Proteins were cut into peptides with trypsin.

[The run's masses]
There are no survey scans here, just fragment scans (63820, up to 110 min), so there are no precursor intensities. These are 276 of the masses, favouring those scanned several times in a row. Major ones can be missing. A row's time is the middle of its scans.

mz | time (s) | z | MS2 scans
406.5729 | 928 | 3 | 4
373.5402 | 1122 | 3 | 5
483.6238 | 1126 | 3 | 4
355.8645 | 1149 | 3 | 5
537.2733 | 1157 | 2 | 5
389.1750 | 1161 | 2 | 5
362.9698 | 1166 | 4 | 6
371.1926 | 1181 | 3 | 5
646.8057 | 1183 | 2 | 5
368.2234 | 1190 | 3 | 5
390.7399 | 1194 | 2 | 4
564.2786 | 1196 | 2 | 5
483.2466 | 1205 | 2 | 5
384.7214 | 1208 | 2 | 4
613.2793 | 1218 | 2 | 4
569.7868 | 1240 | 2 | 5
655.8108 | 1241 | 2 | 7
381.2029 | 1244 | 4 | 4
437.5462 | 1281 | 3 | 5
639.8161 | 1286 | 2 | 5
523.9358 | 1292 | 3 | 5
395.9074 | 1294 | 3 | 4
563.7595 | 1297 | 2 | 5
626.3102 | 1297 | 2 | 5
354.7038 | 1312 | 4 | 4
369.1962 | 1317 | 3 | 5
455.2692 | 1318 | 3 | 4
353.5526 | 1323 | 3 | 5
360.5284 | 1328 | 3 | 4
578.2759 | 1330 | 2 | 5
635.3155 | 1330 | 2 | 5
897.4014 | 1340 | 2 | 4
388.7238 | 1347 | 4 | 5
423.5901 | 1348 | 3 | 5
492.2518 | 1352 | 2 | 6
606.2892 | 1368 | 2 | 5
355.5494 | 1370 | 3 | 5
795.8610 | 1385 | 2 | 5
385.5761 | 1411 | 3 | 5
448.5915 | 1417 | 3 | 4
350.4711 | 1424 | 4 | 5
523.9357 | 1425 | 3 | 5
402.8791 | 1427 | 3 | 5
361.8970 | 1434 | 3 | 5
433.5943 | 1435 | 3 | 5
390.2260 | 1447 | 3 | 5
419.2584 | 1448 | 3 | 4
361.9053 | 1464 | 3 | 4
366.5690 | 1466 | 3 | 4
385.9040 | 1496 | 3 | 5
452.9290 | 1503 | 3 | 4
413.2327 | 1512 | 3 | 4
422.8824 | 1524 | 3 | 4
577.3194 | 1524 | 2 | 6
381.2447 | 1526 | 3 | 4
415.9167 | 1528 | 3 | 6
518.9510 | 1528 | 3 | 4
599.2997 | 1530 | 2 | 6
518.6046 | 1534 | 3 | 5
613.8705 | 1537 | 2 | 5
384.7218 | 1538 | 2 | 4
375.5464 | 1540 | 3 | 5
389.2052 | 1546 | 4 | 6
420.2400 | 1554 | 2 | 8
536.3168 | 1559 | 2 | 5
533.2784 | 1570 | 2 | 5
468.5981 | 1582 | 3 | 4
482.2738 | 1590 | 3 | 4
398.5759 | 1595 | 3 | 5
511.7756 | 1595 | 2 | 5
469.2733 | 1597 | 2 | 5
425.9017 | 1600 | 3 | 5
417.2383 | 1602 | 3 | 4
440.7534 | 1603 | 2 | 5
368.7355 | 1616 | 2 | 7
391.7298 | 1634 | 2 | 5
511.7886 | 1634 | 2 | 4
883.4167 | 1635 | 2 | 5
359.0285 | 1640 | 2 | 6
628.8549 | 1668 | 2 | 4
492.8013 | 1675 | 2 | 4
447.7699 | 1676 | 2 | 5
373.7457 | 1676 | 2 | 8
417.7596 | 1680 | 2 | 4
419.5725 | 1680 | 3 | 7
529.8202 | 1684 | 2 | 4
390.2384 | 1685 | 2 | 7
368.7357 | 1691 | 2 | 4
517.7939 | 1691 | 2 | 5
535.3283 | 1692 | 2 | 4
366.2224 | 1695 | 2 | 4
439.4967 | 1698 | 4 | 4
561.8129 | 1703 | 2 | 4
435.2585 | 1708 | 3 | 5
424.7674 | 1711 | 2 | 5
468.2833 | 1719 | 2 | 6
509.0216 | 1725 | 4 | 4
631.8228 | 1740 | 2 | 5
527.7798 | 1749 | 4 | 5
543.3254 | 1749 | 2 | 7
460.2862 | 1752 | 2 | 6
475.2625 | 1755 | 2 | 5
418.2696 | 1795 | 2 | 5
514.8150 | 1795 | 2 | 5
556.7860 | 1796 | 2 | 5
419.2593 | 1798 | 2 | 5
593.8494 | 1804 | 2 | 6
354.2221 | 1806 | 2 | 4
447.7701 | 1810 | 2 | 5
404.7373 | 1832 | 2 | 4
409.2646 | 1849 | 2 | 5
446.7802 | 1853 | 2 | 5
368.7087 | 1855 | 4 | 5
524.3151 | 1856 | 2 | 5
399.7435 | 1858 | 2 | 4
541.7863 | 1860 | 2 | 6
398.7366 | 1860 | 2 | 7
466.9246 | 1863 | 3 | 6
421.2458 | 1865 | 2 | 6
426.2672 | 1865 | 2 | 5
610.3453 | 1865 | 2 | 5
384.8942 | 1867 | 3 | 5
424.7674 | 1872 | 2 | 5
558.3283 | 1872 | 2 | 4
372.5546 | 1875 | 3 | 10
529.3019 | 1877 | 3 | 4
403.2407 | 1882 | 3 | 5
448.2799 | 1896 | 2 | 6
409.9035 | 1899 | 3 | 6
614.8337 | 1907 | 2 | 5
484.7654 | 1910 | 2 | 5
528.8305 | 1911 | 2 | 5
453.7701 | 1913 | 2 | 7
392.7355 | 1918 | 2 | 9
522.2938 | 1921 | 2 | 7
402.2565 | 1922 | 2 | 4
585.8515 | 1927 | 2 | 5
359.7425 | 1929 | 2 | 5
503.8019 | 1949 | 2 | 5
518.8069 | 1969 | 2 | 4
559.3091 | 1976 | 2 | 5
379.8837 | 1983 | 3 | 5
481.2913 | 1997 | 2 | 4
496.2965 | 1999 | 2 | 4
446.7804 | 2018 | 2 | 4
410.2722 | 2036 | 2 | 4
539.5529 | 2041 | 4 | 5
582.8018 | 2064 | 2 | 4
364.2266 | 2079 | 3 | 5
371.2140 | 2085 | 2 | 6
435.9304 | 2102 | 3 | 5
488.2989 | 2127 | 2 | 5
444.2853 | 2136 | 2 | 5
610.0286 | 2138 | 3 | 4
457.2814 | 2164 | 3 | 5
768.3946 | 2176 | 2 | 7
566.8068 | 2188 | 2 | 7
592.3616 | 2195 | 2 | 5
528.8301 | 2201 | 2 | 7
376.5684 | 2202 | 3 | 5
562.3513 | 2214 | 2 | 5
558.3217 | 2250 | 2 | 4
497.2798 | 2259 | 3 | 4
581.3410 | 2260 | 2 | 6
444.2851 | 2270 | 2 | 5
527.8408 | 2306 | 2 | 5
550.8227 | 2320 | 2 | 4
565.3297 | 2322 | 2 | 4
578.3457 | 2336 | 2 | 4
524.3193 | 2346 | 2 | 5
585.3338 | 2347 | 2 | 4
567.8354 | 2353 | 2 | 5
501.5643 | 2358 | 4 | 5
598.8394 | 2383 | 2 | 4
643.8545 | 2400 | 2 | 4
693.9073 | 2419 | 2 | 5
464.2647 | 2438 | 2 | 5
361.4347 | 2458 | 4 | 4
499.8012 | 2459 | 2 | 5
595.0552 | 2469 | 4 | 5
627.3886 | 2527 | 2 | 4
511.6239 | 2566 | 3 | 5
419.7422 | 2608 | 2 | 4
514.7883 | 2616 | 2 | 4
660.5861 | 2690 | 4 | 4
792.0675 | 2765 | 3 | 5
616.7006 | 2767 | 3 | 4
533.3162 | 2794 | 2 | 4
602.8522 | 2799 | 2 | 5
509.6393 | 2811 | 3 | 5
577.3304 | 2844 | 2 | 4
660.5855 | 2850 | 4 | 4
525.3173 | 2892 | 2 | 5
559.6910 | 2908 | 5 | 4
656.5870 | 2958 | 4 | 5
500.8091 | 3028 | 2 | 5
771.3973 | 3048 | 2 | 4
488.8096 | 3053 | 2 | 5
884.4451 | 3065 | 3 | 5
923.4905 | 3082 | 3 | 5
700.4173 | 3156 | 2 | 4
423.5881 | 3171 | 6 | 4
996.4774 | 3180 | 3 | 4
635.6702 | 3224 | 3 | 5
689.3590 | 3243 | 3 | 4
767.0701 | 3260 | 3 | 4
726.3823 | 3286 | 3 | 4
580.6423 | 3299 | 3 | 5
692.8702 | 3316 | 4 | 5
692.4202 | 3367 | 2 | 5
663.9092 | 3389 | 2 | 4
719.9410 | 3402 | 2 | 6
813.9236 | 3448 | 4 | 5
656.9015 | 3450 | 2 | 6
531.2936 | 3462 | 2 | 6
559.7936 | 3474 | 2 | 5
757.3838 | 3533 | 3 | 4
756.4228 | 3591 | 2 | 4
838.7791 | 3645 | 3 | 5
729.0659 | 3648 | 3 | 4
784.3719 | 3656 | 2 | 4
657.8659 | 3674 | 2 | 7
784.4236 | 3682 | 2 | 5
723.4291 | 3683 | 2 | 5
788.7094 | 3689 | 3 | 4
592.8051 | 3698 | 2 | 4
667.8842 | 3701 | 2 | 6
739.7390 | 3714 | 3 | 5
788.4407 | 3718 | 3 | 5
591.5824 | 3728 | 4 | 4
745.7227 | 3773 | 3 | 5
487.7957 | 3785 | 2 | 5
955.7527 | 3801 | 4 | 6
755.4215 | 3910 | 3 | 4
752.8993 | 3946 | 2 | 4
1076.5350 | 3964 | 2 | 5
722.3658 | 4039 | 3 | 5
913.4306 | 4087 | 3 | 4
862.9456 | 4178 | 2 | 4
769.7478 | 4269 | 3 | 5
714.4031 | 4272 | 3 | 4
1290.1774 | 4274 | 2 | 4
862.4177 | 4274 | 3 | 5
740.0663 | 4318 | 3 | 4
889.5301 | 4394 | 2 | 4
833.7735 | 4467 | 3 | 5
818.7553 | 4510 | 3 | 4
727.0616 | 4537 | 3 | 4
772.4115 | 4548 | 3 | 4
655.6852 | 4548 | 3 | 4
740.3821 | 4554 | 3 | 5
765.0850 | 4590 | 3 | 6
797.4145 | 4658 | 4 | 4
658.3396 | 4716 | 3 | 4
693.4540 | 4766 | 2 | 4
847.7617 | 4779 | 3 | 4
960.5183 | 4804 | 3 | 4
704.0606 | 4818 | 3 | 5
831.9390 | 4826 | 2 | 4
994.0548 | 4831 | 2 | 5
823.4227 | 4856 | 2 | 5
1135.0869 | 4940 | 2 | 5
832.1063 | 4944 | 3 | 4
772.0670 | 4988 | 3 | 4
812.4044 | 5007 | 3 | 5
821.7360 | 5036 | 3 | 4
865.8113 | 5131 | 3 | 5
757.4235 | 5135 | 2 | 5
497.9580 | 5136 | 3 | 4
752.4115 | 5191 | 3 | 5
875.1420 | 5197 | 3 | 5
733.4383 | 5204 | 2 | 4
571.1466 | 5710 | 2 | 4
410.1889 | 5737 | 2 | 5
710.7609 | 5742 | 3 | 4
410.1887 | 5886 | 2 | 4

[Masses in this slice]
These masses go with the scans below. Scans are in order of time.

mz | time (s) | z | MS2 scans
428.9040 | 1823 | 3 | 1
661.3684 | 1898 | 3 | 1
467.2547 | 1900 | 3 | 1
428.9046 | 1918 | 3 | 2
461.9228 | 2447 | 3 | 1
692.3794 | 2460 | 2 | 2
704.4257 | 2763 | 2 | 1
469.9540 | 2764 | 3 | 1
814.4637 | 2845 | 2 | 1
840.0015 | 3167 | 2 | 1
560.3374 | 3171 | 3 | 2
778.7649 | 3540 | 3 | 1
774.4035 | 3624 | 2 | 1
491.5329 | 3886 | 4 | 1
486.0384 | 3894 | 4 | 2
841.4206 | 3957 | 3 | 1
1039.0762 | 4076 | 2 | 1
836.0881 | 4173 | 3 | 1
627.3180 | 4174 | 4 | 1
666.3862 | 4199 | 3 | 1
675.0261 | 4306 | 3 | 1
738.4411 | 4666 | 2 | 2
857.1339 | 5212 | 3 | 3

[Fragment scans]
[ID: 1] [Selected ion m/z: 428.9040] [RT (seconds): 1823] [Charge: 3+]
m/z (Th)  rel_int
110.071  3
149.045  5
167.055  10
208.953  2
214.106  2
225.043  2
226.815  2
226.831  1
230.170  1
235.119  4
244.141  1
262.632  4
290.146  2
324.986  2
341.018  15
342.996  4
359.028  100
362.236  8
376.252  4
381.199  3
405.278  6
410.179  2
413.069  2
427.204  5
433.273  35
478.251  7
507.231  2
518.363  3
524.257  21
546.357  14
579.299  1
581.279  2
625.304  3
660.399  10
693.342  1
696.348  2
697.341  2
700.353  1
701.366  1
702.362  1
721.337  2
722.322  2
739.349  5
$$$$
What each peak is: 110.071 = immonium H | 214.106 = y3^2 | 235.119 = int. PH | 262.632 = y4^2 | 290.146 = y2 | 362.236 = b1 | 405.278 = a2 | 410.179 = y3-NH3 | 427.204 = y3 | 433.273 = b2 | 507.231 = y4-NH3 | 518.363 = a3 | 524.257 = y4 | 546.357 = b3 | 625.304 = y5 | 660.399 = b4 | 721.337 = y6-H2O | 722.322 = y6-NH3 | 739.349 = y6
Ranked matches:
* [TMTpro]-GAINTPHS[Formyl]R (high)

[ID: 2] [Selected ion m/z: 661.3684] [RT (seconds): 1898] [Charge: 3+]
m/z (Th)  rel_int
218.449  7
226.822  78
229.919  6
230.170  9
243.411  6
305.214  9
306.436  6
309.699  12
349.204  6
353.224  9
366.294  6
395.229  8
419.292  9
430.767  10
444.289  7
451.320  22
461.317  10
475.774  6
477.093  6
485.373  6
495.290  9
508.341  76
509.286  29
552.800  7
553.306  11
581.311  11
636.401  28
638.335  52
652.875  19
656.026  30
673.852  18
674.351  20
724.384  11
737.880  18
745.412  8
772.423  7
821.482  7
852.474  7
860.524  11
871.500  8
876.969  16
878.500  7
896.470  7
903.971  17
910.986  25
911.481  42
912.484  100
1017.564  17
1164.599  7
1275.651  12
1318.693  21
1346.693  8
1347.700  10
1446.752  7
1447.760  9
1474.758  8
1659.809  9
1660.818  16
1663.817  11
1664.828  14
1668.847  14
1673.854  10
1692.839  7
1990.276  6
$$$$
What each peak is: 305.214 = intact tag | 395.229 = b5^2 | 451.320 = y1 | 461.317 = b1 | 508.341 = y2 | 509.286 = b7^2 | 552.800 = b8^2 | 581.311 = b9^2 | 636.401 = y3 | 638.335 = b11^2 | 673.852 = b12^2 | 674.351 = b12^2 13C | 737.880 = b13^2 | 772.423 = b5-NH3 | 821.482 = y6 | 871.500 = b6-NH3 | 878.500 = y7 | 1017.564 = b7 | 1275.651 = b11 | 1346.693 = b12 | 1347.700 = b12 13C | 1446.752 = a13 | 1447.760 = a13 13C | 1474.758 = b13
Ranked matches:
* [TMTpro]-RPSSGVESGGGAQGK[TMTpro] (very high)

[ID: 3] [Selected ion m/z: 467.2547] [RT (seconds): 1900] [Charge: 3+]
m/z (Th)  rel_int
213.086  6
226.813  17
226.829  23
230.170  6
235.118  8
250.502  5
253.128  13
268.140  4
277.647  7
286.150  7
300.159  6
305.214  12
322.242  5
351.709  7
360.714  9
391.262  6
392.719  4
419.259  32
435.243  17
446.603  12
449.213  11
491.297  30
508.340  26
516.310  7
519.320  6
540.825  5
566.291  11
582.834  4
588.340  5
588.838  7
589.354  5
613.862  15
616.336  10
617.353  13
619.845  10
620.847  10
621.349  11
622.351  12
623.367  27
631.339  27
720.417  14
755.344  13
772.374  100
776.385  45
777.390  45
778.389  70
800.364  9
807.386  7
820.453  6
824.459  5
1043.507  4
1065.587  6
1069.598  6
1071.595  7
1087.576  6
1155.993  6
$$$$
What each peak is: 305.214 = intact tag | 351.709 = y4-H2O^2 | 360.714 = y4^2 | 391.262 = a1 | 419.259 = b1 | 508.340 = y2 | 566.291 = b2 | 616.336 = b3-CH4SO | 623.367 = y3 | 720.417 = y4 | 777.390 = b4
Ranked matches:
* [TMTpro]-NM[Oxidation]NPDGK[TMTpro] (very high)

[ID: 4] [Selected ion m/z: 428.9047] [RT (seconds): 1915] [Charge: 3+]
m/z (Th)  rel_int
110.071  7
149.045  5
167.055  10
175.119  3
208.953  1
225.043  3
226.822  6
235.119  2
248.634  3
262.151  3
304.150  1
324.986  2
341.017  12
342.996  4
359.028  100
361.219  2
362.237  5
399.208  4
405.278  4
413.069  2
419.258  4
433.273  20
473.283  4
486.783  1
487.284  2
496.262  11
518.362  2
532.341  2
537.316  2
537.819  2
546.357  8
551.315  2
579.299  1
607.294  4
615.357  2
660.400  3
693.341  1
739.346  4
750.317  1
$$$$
The same precursor as scan 1, but 2 min later. A modification may sit on another residue here, which would move the fragments between the two sites. The peaks in common include that scan's b1, b2, b3, b4 and y6.
What each peak is: 110.071 = immonium H | 175.119 = y1 | 248.634 = y4^2 | 262.151 = y2 | 304.150 = y5-H2O^2 | 362.237 = b1 | 399.208 = y3 | 405.278 = a2 | 433.273 = b2 | 496.262 = y4 | 518.362 = a3 | 546.357 = b3 | 607.294 = y5-H2O | 660.400 = b4 | 739.346 = y6
Ranked matches:
* [TMTpro]-GAINT[Formyl]PHSR (high)

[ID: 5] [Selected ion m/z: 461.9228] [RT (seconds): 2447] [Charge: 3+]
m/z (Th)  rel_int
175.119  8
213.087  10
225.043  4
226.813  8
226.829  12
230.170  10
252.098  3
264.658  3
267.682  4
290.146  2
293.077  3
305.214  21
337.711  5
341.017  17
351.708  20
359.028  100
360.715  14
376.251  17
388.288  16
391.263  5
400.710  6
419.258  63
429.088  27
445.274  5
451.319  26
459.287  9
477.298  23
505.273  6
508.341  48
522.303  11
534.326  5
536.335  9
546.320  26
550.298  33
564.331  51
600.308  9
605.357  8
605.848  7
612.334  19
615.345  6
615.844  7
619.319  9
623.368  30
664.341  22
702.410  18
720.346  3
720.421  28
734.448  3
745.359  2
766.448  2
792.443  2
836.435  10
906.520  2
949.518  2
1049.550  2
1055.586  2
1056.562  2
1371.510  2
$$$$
Relative to scan 3, the neutral mass is about 16.00 Da lighter. Recurring here: scan 3's b1, y2, y3, y4 and y4^2. Moved by the same mass: scan 3's b2 to 550.298.
What each peak is: 305.214 = intact tag | 351.708 = y4-H2O^2 | 360.715 = y4^2 | 391.263 = a1 | 419.258 = b1 | 451.319 = y1 | 508.341 = y2 | 522.303 = a2 | 550.298 = b2 | 605.357 = y3-H2O | 623.368 = y3 | 664.341 = b3 | 702.410 = y4-H2O | 720.421 = y4
Ranked matches:
* [TMTpro]-NMNPDGK[TMTpro] (very high)

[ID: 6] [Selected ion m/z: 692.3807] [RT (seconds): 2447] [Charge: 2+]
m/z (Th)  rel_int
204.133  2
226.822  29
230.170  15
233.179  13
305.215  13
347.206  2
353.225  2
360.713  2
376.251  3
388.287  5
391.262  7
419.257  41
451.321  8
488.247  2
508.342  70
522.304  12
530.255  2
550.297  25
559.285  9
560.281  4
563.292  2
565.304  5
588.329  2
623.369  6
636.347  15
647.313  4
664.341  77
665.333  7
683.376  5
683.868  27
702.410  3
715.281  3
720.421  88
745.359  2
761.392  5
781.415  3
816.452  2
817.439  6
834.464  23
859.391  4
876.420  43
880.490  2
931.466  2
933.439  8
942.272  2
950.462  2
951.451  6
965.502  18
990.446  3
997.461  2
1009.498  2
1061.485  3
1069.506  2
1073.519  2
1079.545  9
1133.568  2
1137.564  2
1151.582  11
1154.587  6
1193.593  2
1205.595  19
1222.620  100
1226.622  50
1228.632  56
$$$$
The same neutral mass as scan 5, at another charge and at about the same time. The peaks in common include that scan's b1, b2, b3, y1, y2, y3, y4 and y4^2.
What each peak is: 305.215 = intact tag | 360.713 = y4^2 | 391.262 = a1 | 419.257 = b1 | 451.321 = y1 | 508.342 = y2 | 522.304 = a2 | 550.297 = b2 | 623.369 = y3 | 636.347 = a3 | 647.313 = b3-NH3 | 664.341 = b3 | 683.376 = p-H2O^2 | 683.868 = p-NH3^2 | 702.410 = y4-H2O | 720.421 = y4 | 761.392 = b4 | 816.452 = y5-H2O | 817.439 = y5-NH3 | 834.464 = y5 | 859.391 = b5-NH3 | 876.420 = b5 | 933.439 = b6 | 965.502 = y6
Ranked matches:
* [TMTpro]-NMNPDGK[TMTpro] (very high)

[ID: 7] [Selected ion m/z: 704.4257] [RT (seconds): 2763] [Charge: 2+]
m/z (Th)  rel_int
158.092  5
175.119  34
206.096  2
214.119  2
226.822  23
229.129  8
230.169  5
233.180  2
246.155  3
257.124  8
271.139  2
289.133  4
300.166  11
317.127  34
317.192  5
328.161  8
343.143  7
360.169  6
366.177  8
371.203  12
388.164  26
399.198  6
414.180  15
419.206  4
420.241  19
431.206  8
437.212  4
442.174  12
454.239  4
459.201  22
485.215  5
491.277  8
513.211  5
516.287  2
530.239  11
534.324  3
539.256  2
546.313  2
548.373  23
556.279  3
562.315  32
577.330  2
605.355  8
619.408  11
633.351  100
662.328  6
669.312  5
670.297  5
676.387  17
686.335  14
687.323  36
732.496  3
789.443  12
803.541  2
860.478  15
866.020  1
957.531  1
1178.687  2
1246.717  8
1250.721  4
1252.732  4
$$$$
What each peak is: 420.241 = b1 | 548.373 = y2 | 577.330 = a3 | 619.408 = y3 | 732.496 = y4 | 789.443 = b5 | 803.541 = y5 | 860.478 = b6 | 957.531 = b7
Ranked matches:
* [TMTpro]-DNAAIAPK[TMTpro] (high)

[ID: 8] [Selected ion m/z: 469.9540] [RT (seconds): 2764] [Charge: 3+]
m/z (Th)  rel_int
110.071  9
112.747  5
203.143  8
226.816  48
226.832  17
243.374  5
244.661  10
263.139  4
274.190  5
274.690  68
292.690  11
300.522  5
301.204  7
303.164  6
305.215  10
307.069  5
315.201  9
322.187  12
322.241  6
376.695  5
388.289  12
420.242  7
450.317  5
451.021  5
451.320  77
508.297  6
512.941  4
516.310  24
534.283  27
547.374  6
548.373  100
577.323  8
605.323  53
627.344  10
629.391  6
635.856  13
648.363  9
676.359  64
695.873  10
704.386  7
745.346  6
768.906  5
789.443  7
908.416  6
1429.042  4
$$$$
Same neutral mass as scan 7, in a different charge state and at about the same time. Shared peaks include scan 7's b1, b5 and y2.
What each peak is: 274.690 = y2^2 | 305.215 = intact tag | 420.242 = b1 | 451.320 = y1 | 534.283 = b2 | 548.373 = y2 | 577.323 = a3 | 605.323 = b3 | 648.363 = a4 | 676.359 = b4 | 789.443 = b5
Ranked matches:
* [TMTpro]-DNAAIAPK[TMTpro] (very high)

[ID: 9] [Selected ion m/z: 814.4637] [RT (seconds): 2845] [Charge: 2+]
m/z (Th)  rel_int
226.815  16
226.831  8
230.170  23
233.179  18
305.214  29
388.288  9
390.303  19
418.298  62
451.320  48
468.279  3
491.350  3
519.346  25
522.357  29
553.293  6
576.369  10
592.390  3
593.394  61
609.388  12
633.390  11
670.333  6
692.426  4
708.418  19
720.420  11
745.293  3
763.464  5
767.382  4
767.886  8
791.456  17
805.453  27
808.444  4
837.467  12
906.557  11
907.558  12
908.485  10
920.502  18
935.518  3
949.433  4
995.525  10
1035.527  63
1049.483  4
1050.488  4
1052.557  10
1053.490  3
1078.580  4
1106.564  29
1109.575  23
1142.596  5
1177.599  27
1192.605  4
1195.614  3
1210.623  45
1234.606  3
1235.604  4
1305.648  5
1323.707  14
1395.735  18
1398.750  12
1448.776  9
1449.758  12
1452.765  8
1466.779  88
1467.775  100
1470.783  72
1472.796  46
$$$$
What each peak is: 305.214 = intact tag | 390.303 = a1 | 418.298 = b1 | 451.320 = y1 | 491.350 = a2 | 519.346 = b2 | 522.357 = y2 | 576.369 = b3 | 593.394 = y3 | 633.390 = b4 | 692.426 = a5 | 708.418 = y4 | 720.420 = b5 | 763.464 = a6 | 791.456 = b6 | 805.453 = p-H2O^2 | 837.467 = y5 | 920.502 = b7 | 995.525 = y7 | 1035.527 = b8 | 1052.557 = y8 | 1106.564 = b9 | 1109.575 = y9 | 1177.599 = b10 | 1192.605 = y10-H2O | 1210.623 = y10
Ranked matches:
* [TMTpro]-LTGGSAEDAAK[TMTpro] (very high)

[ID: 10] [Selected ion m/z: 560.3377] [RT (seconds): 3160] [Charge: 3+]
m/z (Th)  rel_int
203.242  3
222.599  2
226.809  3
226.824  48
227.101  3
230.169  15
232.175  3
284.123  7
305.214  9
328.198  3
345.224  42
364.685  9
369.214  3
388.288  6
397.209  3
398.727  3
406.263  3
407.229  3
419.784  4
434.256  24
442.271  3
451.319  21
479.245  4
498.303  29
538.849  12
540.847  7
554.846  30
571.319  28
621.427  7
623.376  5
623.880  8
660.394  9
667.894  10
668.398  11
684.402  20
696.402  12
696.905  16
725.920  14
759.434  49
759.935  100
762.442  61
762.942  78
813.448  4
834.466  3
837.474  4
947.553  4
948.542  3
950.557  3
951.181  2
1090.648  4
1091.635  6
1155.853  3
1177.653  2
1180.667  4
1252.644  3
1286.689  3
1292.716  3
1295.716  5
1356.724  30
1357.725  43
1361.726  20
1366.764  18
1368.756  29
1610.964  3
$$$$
What each peak is: 284.123 = int. PEG | 305.214 = intact tag | 328.198 = y3-NH3 | 345.224 = y3 | 397.209 = int. LPEG | 406.263 = a1 | 407.229 = y7^2 | 434.256 = b1 | 498.303 = b3^2 | 554.846 = b4^2 | 571.319 = y5 | 623.376 = y8^2 | 667.894 = b6^2 | 668.398 = b6^2 13C | 684.402 = y6 | 696.402 = b7^2 | 696.905 = b7^2 13C | 813.448 = y7
Ranked matches:
* [TMTpro]-EK[TMTpro]ELPEGLR (very high)

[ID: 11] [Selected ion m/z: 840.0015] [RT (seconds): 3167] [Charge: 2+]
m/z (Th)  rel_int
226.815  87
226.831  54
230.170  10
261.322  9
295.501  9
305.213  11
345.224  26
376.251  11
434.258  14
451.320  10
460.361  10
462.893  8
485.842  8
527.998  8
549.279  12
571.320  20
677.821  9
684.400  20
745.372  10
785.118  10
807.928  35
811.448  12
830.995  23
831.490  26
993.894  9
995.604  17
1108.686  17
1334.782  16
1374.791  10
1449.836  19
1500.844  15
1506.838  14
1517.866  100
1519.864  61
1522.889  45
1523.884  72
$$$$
The same neutral mass as scan 10, in a different charge state and at about the same time. Recurring here: that scan's b1, y3, y5 and y6.
What each peak is: 305.213 = intact tag | 345.224 = y3 | 434.258 = b1 | 571.320 = y5 | 684.400 = y6 | 830.995 = p-H2O^2 | 831.490 = p-NH3^2 | 995.604 = b3 | 1108.686 = b4 | 1334.782 = b6
Ranked matches:
* [TMTpro]-EK[TMTpro]ELPEGLR (very high)

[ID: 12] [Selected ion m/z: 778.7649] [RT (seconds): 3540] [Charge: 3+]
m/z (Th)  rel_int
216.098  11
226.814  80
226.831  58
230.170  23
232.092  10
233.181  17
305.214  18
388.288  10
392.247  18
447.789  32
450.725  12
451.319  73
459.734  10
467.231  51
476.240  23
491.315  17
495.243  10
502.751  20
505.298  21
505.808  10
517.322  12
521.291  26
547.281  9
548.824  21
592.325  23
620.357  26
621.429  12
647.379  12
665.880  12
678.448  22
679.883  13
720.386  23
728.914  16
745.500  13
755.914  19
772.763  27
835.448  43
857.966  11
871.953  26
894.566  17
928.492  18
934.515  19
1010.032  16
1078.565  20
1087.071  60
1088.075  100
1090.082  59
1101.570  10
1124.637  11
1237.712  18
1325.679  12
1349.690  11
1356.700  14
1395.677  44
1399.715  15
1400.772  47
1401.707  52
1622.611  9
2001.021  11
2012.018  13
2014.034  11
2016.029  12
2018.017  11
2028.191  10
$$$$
What each peak is: 305.214 = intact tag | 392.247 = b1 | 447.789 = y5^2 | 491.315 = b2 | 505.298 = y6^2 | 620.357 = b3 | 772.763 = p-H2O^3 | 835.448 = b5 | 857.966 = y12^2 | 894.566 = y5 | 928.492 = b11-NH3^2 | 934.515 = b6 | 1237.712 = y8 | 1325.679 = b9 | 1400.772 = y9
Ranked matches:
* [TMTpro]-SVESQVYIDDK[TMTpro]SLSR (very high)

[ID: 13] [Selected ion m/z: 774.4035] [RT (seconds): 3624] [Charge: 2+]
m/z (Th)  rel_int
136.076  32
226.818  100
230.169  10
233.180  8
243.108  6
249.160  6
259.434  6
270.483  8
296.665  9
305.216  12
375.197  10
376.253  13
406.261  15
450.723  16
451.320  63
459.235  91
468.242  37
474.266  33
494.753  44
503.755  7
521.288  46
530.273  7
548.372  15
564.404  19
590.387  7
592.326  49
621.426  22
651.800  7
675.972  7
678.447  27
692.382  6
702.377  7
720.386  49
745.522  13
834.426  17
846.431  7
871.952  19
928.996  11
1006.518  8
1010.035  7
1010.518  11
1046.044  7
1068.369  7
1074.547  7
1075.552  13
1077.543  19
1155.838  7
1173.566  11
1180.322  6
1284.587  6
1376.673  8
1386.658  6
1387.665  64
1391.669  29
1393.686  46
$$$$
What each peak is: 136.076 = immonium Y | 305.216 = intact tag | 375.197 = y3 | 376.253 = b1 | 474.266 = y4 | 702.377 = b3 | 846.431 = y8 | 1074.547 = b7
Ranked matches:
* [TMTpro]-AYYSIGDVAER (high)

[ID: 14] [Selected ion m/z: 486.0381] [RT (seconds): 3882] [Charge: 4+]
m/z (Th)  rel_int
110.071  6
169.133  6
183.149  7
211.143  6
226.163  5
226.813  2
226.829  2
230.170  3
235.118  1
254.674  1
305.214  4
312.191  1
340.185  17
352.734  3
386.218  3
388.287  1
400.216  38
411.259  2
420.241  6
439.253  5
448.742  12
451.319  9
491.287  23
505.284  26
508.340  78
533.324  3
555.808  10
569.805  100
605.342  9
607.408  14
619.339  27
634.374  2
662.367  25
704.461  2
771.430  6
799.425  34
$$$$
What each peak is: 110.071 = immonium H | 183.149 = int. PI-CO | 211.143 = int. PI | 226.163 = y1^2 | 235.118 = int. HP | 254.674 = y2^2 | 305.214 = intact tag | 340.185 = int. PIE | 352.734 = y4^2 | 400.216 = b4^2 | 420.241 = b1 | 439.253 = int. PIEV | 448.742 = b5^2 | 451.319 = y1 | 505.284 = b6^2 | 508.340 = y2 | 533.324 = b2 | 569.805 = b7^2 | 607.408 = y3 | 619.339 = b8^2 | 634.374 = a3 | 662.367 = b3 | 704.461 = y4 | 771.430 = a4 | 799.425 = b4
Ranked matches:
* [TMTpro]-DLEHPIEVPVGK[TMTpro] (very high)

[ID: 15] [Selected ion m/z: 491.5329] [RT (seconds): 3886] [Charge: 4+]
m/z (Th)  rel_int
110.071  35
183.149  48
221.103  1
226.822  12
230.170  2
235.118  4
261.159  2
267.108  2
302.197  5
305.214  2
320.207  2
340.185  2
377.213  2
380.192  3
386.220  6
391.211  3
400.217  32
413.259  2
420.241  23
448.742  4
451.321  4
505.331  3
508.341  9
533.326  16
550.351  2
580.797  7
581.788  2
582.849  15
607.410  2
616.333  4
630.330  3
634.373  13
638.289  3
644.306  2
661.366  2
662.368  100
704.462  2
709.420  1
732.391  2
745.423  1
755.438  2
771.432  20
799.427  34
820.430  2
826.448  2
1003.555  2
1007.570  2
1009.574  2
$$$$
Compared with scan 14, this peptide measures about 21.98 Da heavier. The peaks in common include scan 14's b3, b4, b4^2, b5^2, y1, y2, y3 and y4. Moved by the same mass, divided by the ion's charge: that scan's b7^2 to 580.797, b8^2 to 630.330.
What each peak is: 110.071 = immonium H | 235.118 = int. HP | 267.108 = int. EH | 305.214 = intact tag | 380.192 = int. LEH | 391.211 = b4-H2O^2 | 400.217 = b4^2 | 420.241 = b1 | 448.742 = b5^2 | 451.321 = y1 | 505.331 = a2 | 508.341 = y2 | 533.326 = b2 | 580.797 = b7^2 | 582.849 = y8^2 | 607.410 = y3 | 630.330 = b8^2 | 634.373 = a3 | 662.368 = b3 | 704.462 = y4 | 771.432 = a4 | 799.427 = b4
Ranked matches:
* [TMTpro]-DLEHPIEVPVGK[TMTpro] and a sodium ion in place of a proton (+21.982 Da), position not fixed by the fragments (high)

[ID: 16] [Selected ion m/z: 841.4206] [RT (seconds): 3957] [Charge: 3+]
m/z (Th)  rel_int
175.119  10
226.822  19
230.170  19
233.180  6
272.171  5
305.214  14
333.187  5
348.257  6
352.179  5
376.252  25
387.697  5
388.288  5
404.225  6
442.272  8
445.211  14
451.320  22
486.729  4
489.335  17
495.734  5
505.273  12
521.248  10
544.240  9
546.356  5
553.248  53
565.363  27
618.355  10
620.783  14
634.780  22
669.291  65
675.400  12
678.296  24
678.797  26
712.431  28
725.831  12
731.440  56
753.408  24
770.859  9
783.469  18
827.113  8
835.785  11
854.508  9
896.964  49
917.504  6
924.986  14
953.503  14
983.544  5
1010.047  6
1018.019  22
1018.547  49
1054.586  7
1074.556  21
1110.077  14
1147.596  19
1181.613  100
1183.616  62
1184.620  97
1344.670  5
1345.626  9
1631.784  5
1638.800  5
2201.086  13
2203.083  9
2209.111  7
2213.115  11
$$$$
What each peak is: 305.214 = intact tag | 352.179 = b3^2 | 387.697 = b4^2 | 442.272 = b1 | 445.211 = b5^2 | 451.320 = y1 | 486.729 = b6-H2O^2 | 495.734 = b6^2 | 544.240 = b7-H2O^2 | 553.248 = b7^2 | 565.363 = y2 | 634.780 = b8^2 | 669.291 = b9-H2O^2 | 678.296 = b9^2 | 678.797 = b9^2 13C | 712.431 = y3 | 725.831 = b10-H2O^2 | 783.469 = y4 | 854.508 = y5 | 983.544 = y6 | 1054.586 = y7
Ranked matches:
* [TMTpro]-HM[Oxidation]NADTDYSIAEAAFNK[TMTpro] (very high)

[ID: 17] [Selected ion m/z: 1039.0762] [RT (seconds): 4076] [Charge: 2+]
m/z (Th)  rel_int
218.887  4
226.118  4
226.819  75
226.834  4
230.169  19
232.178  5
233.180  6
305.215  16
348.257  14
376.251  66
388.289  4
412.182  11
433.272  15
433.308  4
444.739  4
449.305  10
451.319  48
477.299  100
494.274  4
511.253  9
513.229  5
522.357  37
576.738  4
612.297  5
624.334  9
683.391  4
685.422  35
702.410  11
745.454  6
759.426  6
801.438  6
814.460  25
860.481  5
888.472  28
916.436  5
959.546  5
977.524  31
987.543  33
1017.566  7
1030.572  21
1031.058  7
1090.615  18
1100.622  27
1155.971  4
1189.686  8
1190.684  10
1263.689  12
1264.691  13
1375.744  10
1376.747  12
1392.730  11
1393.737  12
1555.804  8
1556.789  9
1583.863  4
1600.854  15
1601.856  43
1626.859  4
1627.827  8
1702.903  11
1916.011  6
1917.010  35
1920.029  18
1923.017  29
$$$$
What each peak is: 226.118 = int. PQ | 305.215 = intact tag | 348.257 = a1 | 376.251 = b1 | 412.182 = int. PQGE | 433.308 = y1-H2O | 449.305 = a2 | 451.319 = y1 | 477.299 = b2 | 511.253 = int. PQGEV | 522.357 = y2 | 624.334 = int. PQGEVL | 685.422 = y3 | 702.410 = b4 | 759.426 = b5 | 814.460 = y4 | 860.481 = a6 | 888.472 = b6 | 959.546 = a7 | 977.524 = y5 | 987.543 = b7 | 1030.572 = p-NH3^2 | 1090.615 = y6 | 1100.622 = b8 | 1189.686 = y7 | 1190.684 = y7 13C | 1263.689 = b9 | 1264.691 = b9 13C | 1375.744 = y9 | 1376.747 = y9 13C | 1392.730 = b10 | 1393.737 = b10 13C | 1555.804 = b11 | 1600.854 = y11
Ranked matches:
* [TMTpro]-ATPQGEVLYEYAK[TMTpro] (very high)

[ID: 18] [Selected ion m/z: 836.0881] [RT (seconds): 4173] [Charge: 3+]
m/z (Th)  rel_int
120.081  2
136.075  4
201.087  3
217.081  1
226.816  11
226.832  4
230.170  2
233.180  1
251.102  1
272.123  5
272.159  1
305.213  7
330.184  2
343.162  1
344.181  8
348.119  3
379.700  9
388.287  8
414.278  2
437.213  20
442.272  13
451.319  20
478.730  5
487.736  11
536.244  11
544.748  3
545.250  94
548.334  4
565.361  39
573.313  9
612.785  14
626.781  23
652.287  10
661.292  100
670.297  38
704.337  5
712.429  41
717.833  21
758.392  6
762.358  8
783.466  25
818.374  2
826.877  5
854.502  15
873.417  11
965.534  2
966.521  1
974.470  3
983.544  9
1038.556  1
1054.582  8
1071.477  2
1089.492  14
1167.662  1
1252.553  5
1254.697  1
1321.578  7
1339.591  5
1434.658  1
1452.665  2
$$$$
Compared with scan 16, this peptide measures about 16.00 Da lighter. The peaks in common include scan 16's b1, y1, y2, y3, y4, y5, y6 and y7. Shifted by that mass, divided by the ion's charge: scan 16's b3^2 to 344.181, b4^2 to 379.700, b5^2 to 437.213, b6^2 to 487.736, b7^2 to 545.250.
What each peak is: 120.081 = immonium F | 136.075 = immonium Y | 201.087 = int. AE | 217.081 = int. DT | 251.102 = int. YS | 272.123 = int. AEA | 272.159 = int. SIA | 305.213 = intact tag | 343.162 = int. AEAA | 344.181 = b3^2 | 379.700 = b4^2 | 414.278 = a1 | 437.213 = b5^2 | 442.272 = b1 | 451.319 = y1 | 478.730 = b6-H2O^2 | 487.736 = b6^2 | 536.244 = b7-H2O^2 | 545.250 = b7^2 | 548.334 = y2-NH3 | 565.361 = y2 | 573.313 = b2 | 626.781 = b8^2 | 661.292 = b9-H2O^2 | 670.297 = b9^2 | 712.429 = y3 | 717.833 = b10-H2O^2 | 758.392 = b4 | 762.358 = b11^2 | 783.466 = y4 | 826.877 = b12^2 | 854.502 = y5 | 873.417 = b5 | 965.534 = y6-H2O | 966.521 = y6-NH3 | 974.470 = b6 | 983.544 = y6 | 1054.582 = y7 | 1071.477 = b7-H2O | 1089.492 = b7 | 1167.662 = y8 | 1252.553 = b8 | 1254.697 = y9 | 1321.578 = b9-H2O | 1339.591 = b9 | 1434.658 = b10-H2O | 1452.665 = b10
Ranked matches:
* [TMTpro]-HMNADTDYSIAEAAFNK[TMTpro] (very high)

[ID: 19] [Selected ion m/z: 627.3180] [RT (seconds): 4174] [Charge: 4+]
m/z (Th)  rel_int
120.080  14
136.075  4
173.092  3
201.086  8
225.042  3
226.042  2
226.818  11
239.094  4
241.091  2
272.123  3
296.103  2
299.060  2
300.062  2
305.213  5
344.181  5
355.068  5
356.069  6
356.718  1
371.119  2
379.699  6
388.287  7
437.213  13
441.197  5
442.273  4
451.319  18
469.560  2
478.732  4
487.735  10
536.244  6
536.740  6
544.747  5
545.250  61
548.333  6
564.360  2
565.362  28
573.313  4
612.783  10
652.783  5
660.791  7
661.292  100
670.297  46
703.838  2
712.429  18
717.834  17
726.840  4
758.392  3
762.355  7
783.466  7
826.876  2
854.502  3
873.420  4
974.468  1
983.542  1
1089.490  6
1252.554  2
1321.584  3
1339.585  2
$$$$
The same neutral mass as scan 18, at another charge and at about the same time. Recurring here: that scan's b11^2, b12^2, y1, y2, y3, y4, y5 and y6.
What each peak is: 120.080 = immonium F | 136.075 = immonium Y | 173.092 = int. AE-CO | 201.086 = int. AE | 272.123 = int. AEA | 305.213 = intact tag | 344.181 = b3^2 | 356.718 = y3^2 | 379.699 = b4^2 | 437.213 = b5^2 | 442.273 = b1 | 451.319 = y1 | 478.732 = b6-H2O^2 | 487.735 = b6^2 | 536.244 = b7-H2O^2 | 536.740 = b7-NH3^2 | 545.250 = b7^2 | 548.333 = y2-NH3 | 565.362 = y2 | 573.313 = b2 | 661.292 = b9-H2O^2 | 670.297 = b9^2 | 712.429 = y3 | 717.834 = b10-H2O^2 | 726.840 = b10^2 | 758.392 = b4 | 762.355 = b11^2 | 783.466 = y4 | 826.876 = b12^2 | 854.502 = y5 | 873.420 = b5 | 974.468 = b6 | 983.542 = y6 | 1089.490 = b7 | 1252.554 = b8 | 1321.584 = b9-H2O | 1339.585 = b9
Ranked matches:
* [TMTpro]-HMNADTDYSIAEAAFNK[TMTpro] (very high)

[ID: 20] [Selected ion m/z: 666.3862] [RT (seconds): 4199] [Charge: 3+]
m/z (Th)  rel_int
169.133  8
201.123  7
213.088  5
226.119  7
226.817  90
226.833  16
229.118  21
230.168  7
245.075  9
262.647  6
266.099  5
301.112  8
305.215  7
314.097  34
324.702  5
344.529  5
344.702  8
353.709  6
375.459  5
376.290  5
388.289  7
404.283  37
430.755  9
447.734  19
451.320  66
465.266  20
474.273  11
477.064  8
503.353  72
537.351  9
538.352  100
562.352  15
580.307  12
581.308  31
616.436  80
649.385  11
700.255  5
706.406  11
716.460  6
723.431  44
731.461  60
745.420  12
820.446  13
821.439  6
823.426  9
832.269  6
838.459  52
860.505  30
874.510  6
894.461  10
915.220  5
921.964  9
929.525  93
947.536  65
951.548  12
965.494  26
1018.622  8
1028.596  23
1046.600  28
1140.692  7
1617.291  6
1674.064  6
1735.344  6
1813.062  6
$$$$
What each peak is: 201.123 = int. ID-CO | 229.118 = int. ID | 245.075 = int. DE | 301.112 = int. DGQ | 305.215 = intact tag | 324.702 = y3-H2O^2 | 353.709 = y4-NH3^2 | 376.290 = a1 | 404.283 = b1 | 451.320 = y1 | 503.353 = b2 | 538.352 = y2 | 616.436 = b3 | 649.385 = y3-NH3 | 706.406 = y4-NH3 | 723.431 = y4 | 731.461 = b4 | 820.446 = y5-H2O | 821.439 = y5-NH3 | 838.459 = y5 | 860.505 = b5 | 929.525 = b6-H2O | 947.536 = b6 | 951.548 = y6 | 1028.596 = b7-H2O | 1046.600 = b7
Ranked matches:
* [TMTpro]-VVIDESVIDGQSK[TMTpro] (very high)

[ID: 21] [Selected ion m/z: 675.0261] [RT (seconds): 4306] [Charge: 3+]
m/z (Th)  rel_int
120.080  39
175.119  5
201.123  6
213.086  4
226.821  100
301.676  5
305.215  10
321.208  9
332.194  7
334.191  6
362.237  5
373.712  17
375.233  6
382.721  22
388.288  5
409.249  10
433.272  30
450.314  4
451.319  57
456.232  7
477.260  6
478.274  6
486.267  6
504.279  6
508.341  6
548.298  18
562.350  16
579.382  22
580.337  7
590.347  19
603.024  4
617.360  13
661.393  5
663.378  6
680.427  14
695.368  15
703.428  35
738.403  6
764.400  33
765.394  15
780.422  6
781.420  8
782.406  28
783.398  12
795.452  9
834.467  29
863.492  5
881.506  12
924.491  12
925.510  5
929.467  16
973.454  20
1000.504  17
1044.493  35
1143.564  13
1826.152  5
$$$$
What each peak is: 120.080 = immonium F | 305.215 = intact tag | 362.237 = b1 | 433.272 = b2 | 451.319 = y1 | 548.298 = b3 | 562.350 = y2-NH3 | 579.382 = y2 | 680.427 = y3 | 695.368 = b4 | 764.400 = b5-H2O | 782.406 = b5 | 795.452 = y4 | 924.491 = y5 | 929.467 = b6 | 1000.504 = b7
Ranked matches:
* [TMTpro]-GAN[Deamidated]FSFAVEDTQK[TMTpro] (very high)

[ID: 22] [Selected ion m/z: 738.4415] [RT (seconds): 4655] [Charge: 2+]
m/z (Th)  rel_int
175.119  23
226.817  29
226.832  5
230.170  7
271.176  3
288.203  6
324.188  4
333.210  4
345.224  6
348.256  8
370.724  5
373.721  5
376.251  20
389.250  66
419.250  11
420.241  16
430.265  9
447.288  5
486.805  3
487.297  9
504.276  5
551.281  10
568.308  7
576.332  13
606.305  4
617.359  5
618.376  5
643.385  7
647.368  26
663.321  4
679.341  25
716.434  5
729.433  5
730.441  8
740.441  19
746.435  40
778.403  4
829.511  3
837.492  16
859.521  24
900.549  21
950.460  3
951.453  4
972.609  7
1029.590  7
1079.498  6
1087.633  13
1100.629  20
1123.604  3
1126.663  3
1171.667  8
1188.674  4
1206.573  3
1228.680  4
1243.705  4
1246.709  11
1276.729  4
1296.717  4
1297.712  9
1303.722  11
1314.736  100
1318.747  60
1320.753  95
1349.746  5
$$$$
What each peak is: 175.119 = y1 | 271.176 = y2-NH3 | 288.203 = y2 | 348.256 = a1 | 376.251 = b1 | 389.250 = y3 | 447.288 = b2 | 504.276 = y4 | 576.332 = b3 | 617.359 = y5 | 647.368 = b4 | 729.433 = p-H2O^2 | 730.441 = y6 | 746.435 = b5 | 829.511 = y7 | 859.521 = b6 | 900.549 = y8 | 972.609 = b7 | 1029.590 = y9 | 1087.633 = b8 | 1100.629 = y10 | 1188.674 = b9
Ranked matches:
* [TMTpro]-AAEAVIIDTIR (very high)
Apparently also in the isolation window: [TMTpro]-DMQVGDEVLFYHSNATPPGVAGIAR (4+), giving 487.297 = y5 | 551.281 = b2 | 643.385 = y7 | 679.341 = b3 | 740.441 = y8 | 778.403 = b4 | 837.492 = y9 | 950.460 = b6 | 1079.498 = b7

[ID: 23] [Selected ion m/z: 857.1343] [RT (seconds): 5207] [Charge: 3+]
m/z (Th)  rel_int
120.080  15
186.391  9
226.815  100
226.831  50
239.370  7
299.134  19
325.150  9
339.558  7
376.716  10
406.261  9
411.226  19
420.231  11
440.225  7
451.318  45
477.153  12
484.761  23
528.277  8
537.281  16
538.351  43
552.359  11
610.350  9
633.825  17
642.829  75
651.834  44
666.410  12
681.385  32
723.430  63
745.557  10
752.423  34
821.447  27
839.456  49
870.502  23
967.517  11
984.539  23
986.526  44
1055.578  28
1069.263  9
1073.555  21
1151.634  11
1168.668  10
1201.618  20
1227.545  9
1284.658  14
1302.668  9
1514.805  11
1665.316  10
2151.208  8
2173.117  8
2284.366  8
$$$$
What each peak is: 120.080 = immonium F | 406.261 = b1 | 451.318 = y1 | 538.351 = y2 | 610.350 = b3 | 666.410 = y3 | 681.385 = b4 | 723.430 = y4 | 752.423 = b5 | 821.447 = b6-H2O | 839.456 = b6 | 870.502 = y5 | 967.517 = y6-NH3 | 984.539 = y6 | 986.526 = b7 | 1055.578 = y7 | 1073.555 = b8 | 1151.634 = y8-NH3 | 1168.668 = y8 | 1201.618 = b9 | 1284.658 = b10-H2O | 1302.668 = b10 | 1514.805 = b12
Ranked matches:
* [TMTpro]-TFGAASFSQTVLANFGQSK[TMTpro] (very high)

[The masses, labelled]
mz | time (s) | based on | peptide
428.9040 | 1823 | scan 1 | [TMTpro]-GAINTPHS[Formyl]R
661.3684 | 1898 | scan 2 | [TMTpro]-RPSSGVESGGGAQGK[TMTpro]
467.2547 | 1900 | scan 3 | [TMTpro]-NM[Oxidation]NPDGK[TMTpro]
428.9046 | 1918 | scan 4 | [TMTpro]-GAINT[Formyl]PHSR
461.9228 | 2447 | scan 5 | [TMTpro]-NMNPDGK[TMTpro]
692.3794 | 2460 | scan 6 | [TMTpro]-NMNPDGK[TMTpro]
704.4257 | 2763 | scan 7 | [TMTpro]-DNAAIAPK[TMTpro]
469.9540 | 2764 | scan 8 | [TMTpro]-DNAAIAPK[TMTpro]
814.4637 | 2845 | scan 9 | [TMTpro]-LTGGSAEDAAK[TMTpro]
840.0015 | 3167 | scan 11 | [TMTpro]-EK[TMTpro]ELPEGLR
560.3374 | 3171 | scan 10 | [TMTpro]-EK[TMTpro]ELPEGLR
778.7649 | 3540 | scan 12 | [TMTpro]-SVESQVYIDDK[TMTpro]SLSR
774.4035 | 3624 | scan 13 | [TMTpro]-AYYSIGDVAER
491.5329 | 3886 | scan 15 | [TMTpro]-DLEHPIEVPVGK[TMTpro], carrying a sodium ion in place of a proton (+21.982 Da) at an undetermined site
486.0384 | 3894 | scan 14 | [TMTpro]-DLEHPIEVPVGK[TMTpro]
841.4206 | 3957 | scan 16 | [TMTpro]-HM[Oxidation]NADTDYSIAEAAFNK[TMTpro]
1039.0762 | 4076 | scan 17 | [TMTpro]-ATPQGEVLYEYAK[TMTpro]
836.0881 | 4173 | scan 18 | [TMTpro]-HMNADTDYSIAEAAFNK[TMTpro]
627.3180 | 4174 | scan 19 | [TMTpro]-HMNADTDYSIAEAAFNK[TMTpro]
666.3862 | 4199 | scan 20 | [TMTpro]-VVIDESVIDGQSK[TMTpro]
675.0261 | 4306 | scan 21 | [TMTpro]-GAN[Deamidated]FSFAVEDTQK[TMTpro]
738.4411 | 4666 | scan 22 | [TMTpro]-AAEAVIIDTIR
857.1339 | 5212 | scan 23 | [TMTpro]-TFGAASFSQTVLANFGQSK[TMTpro]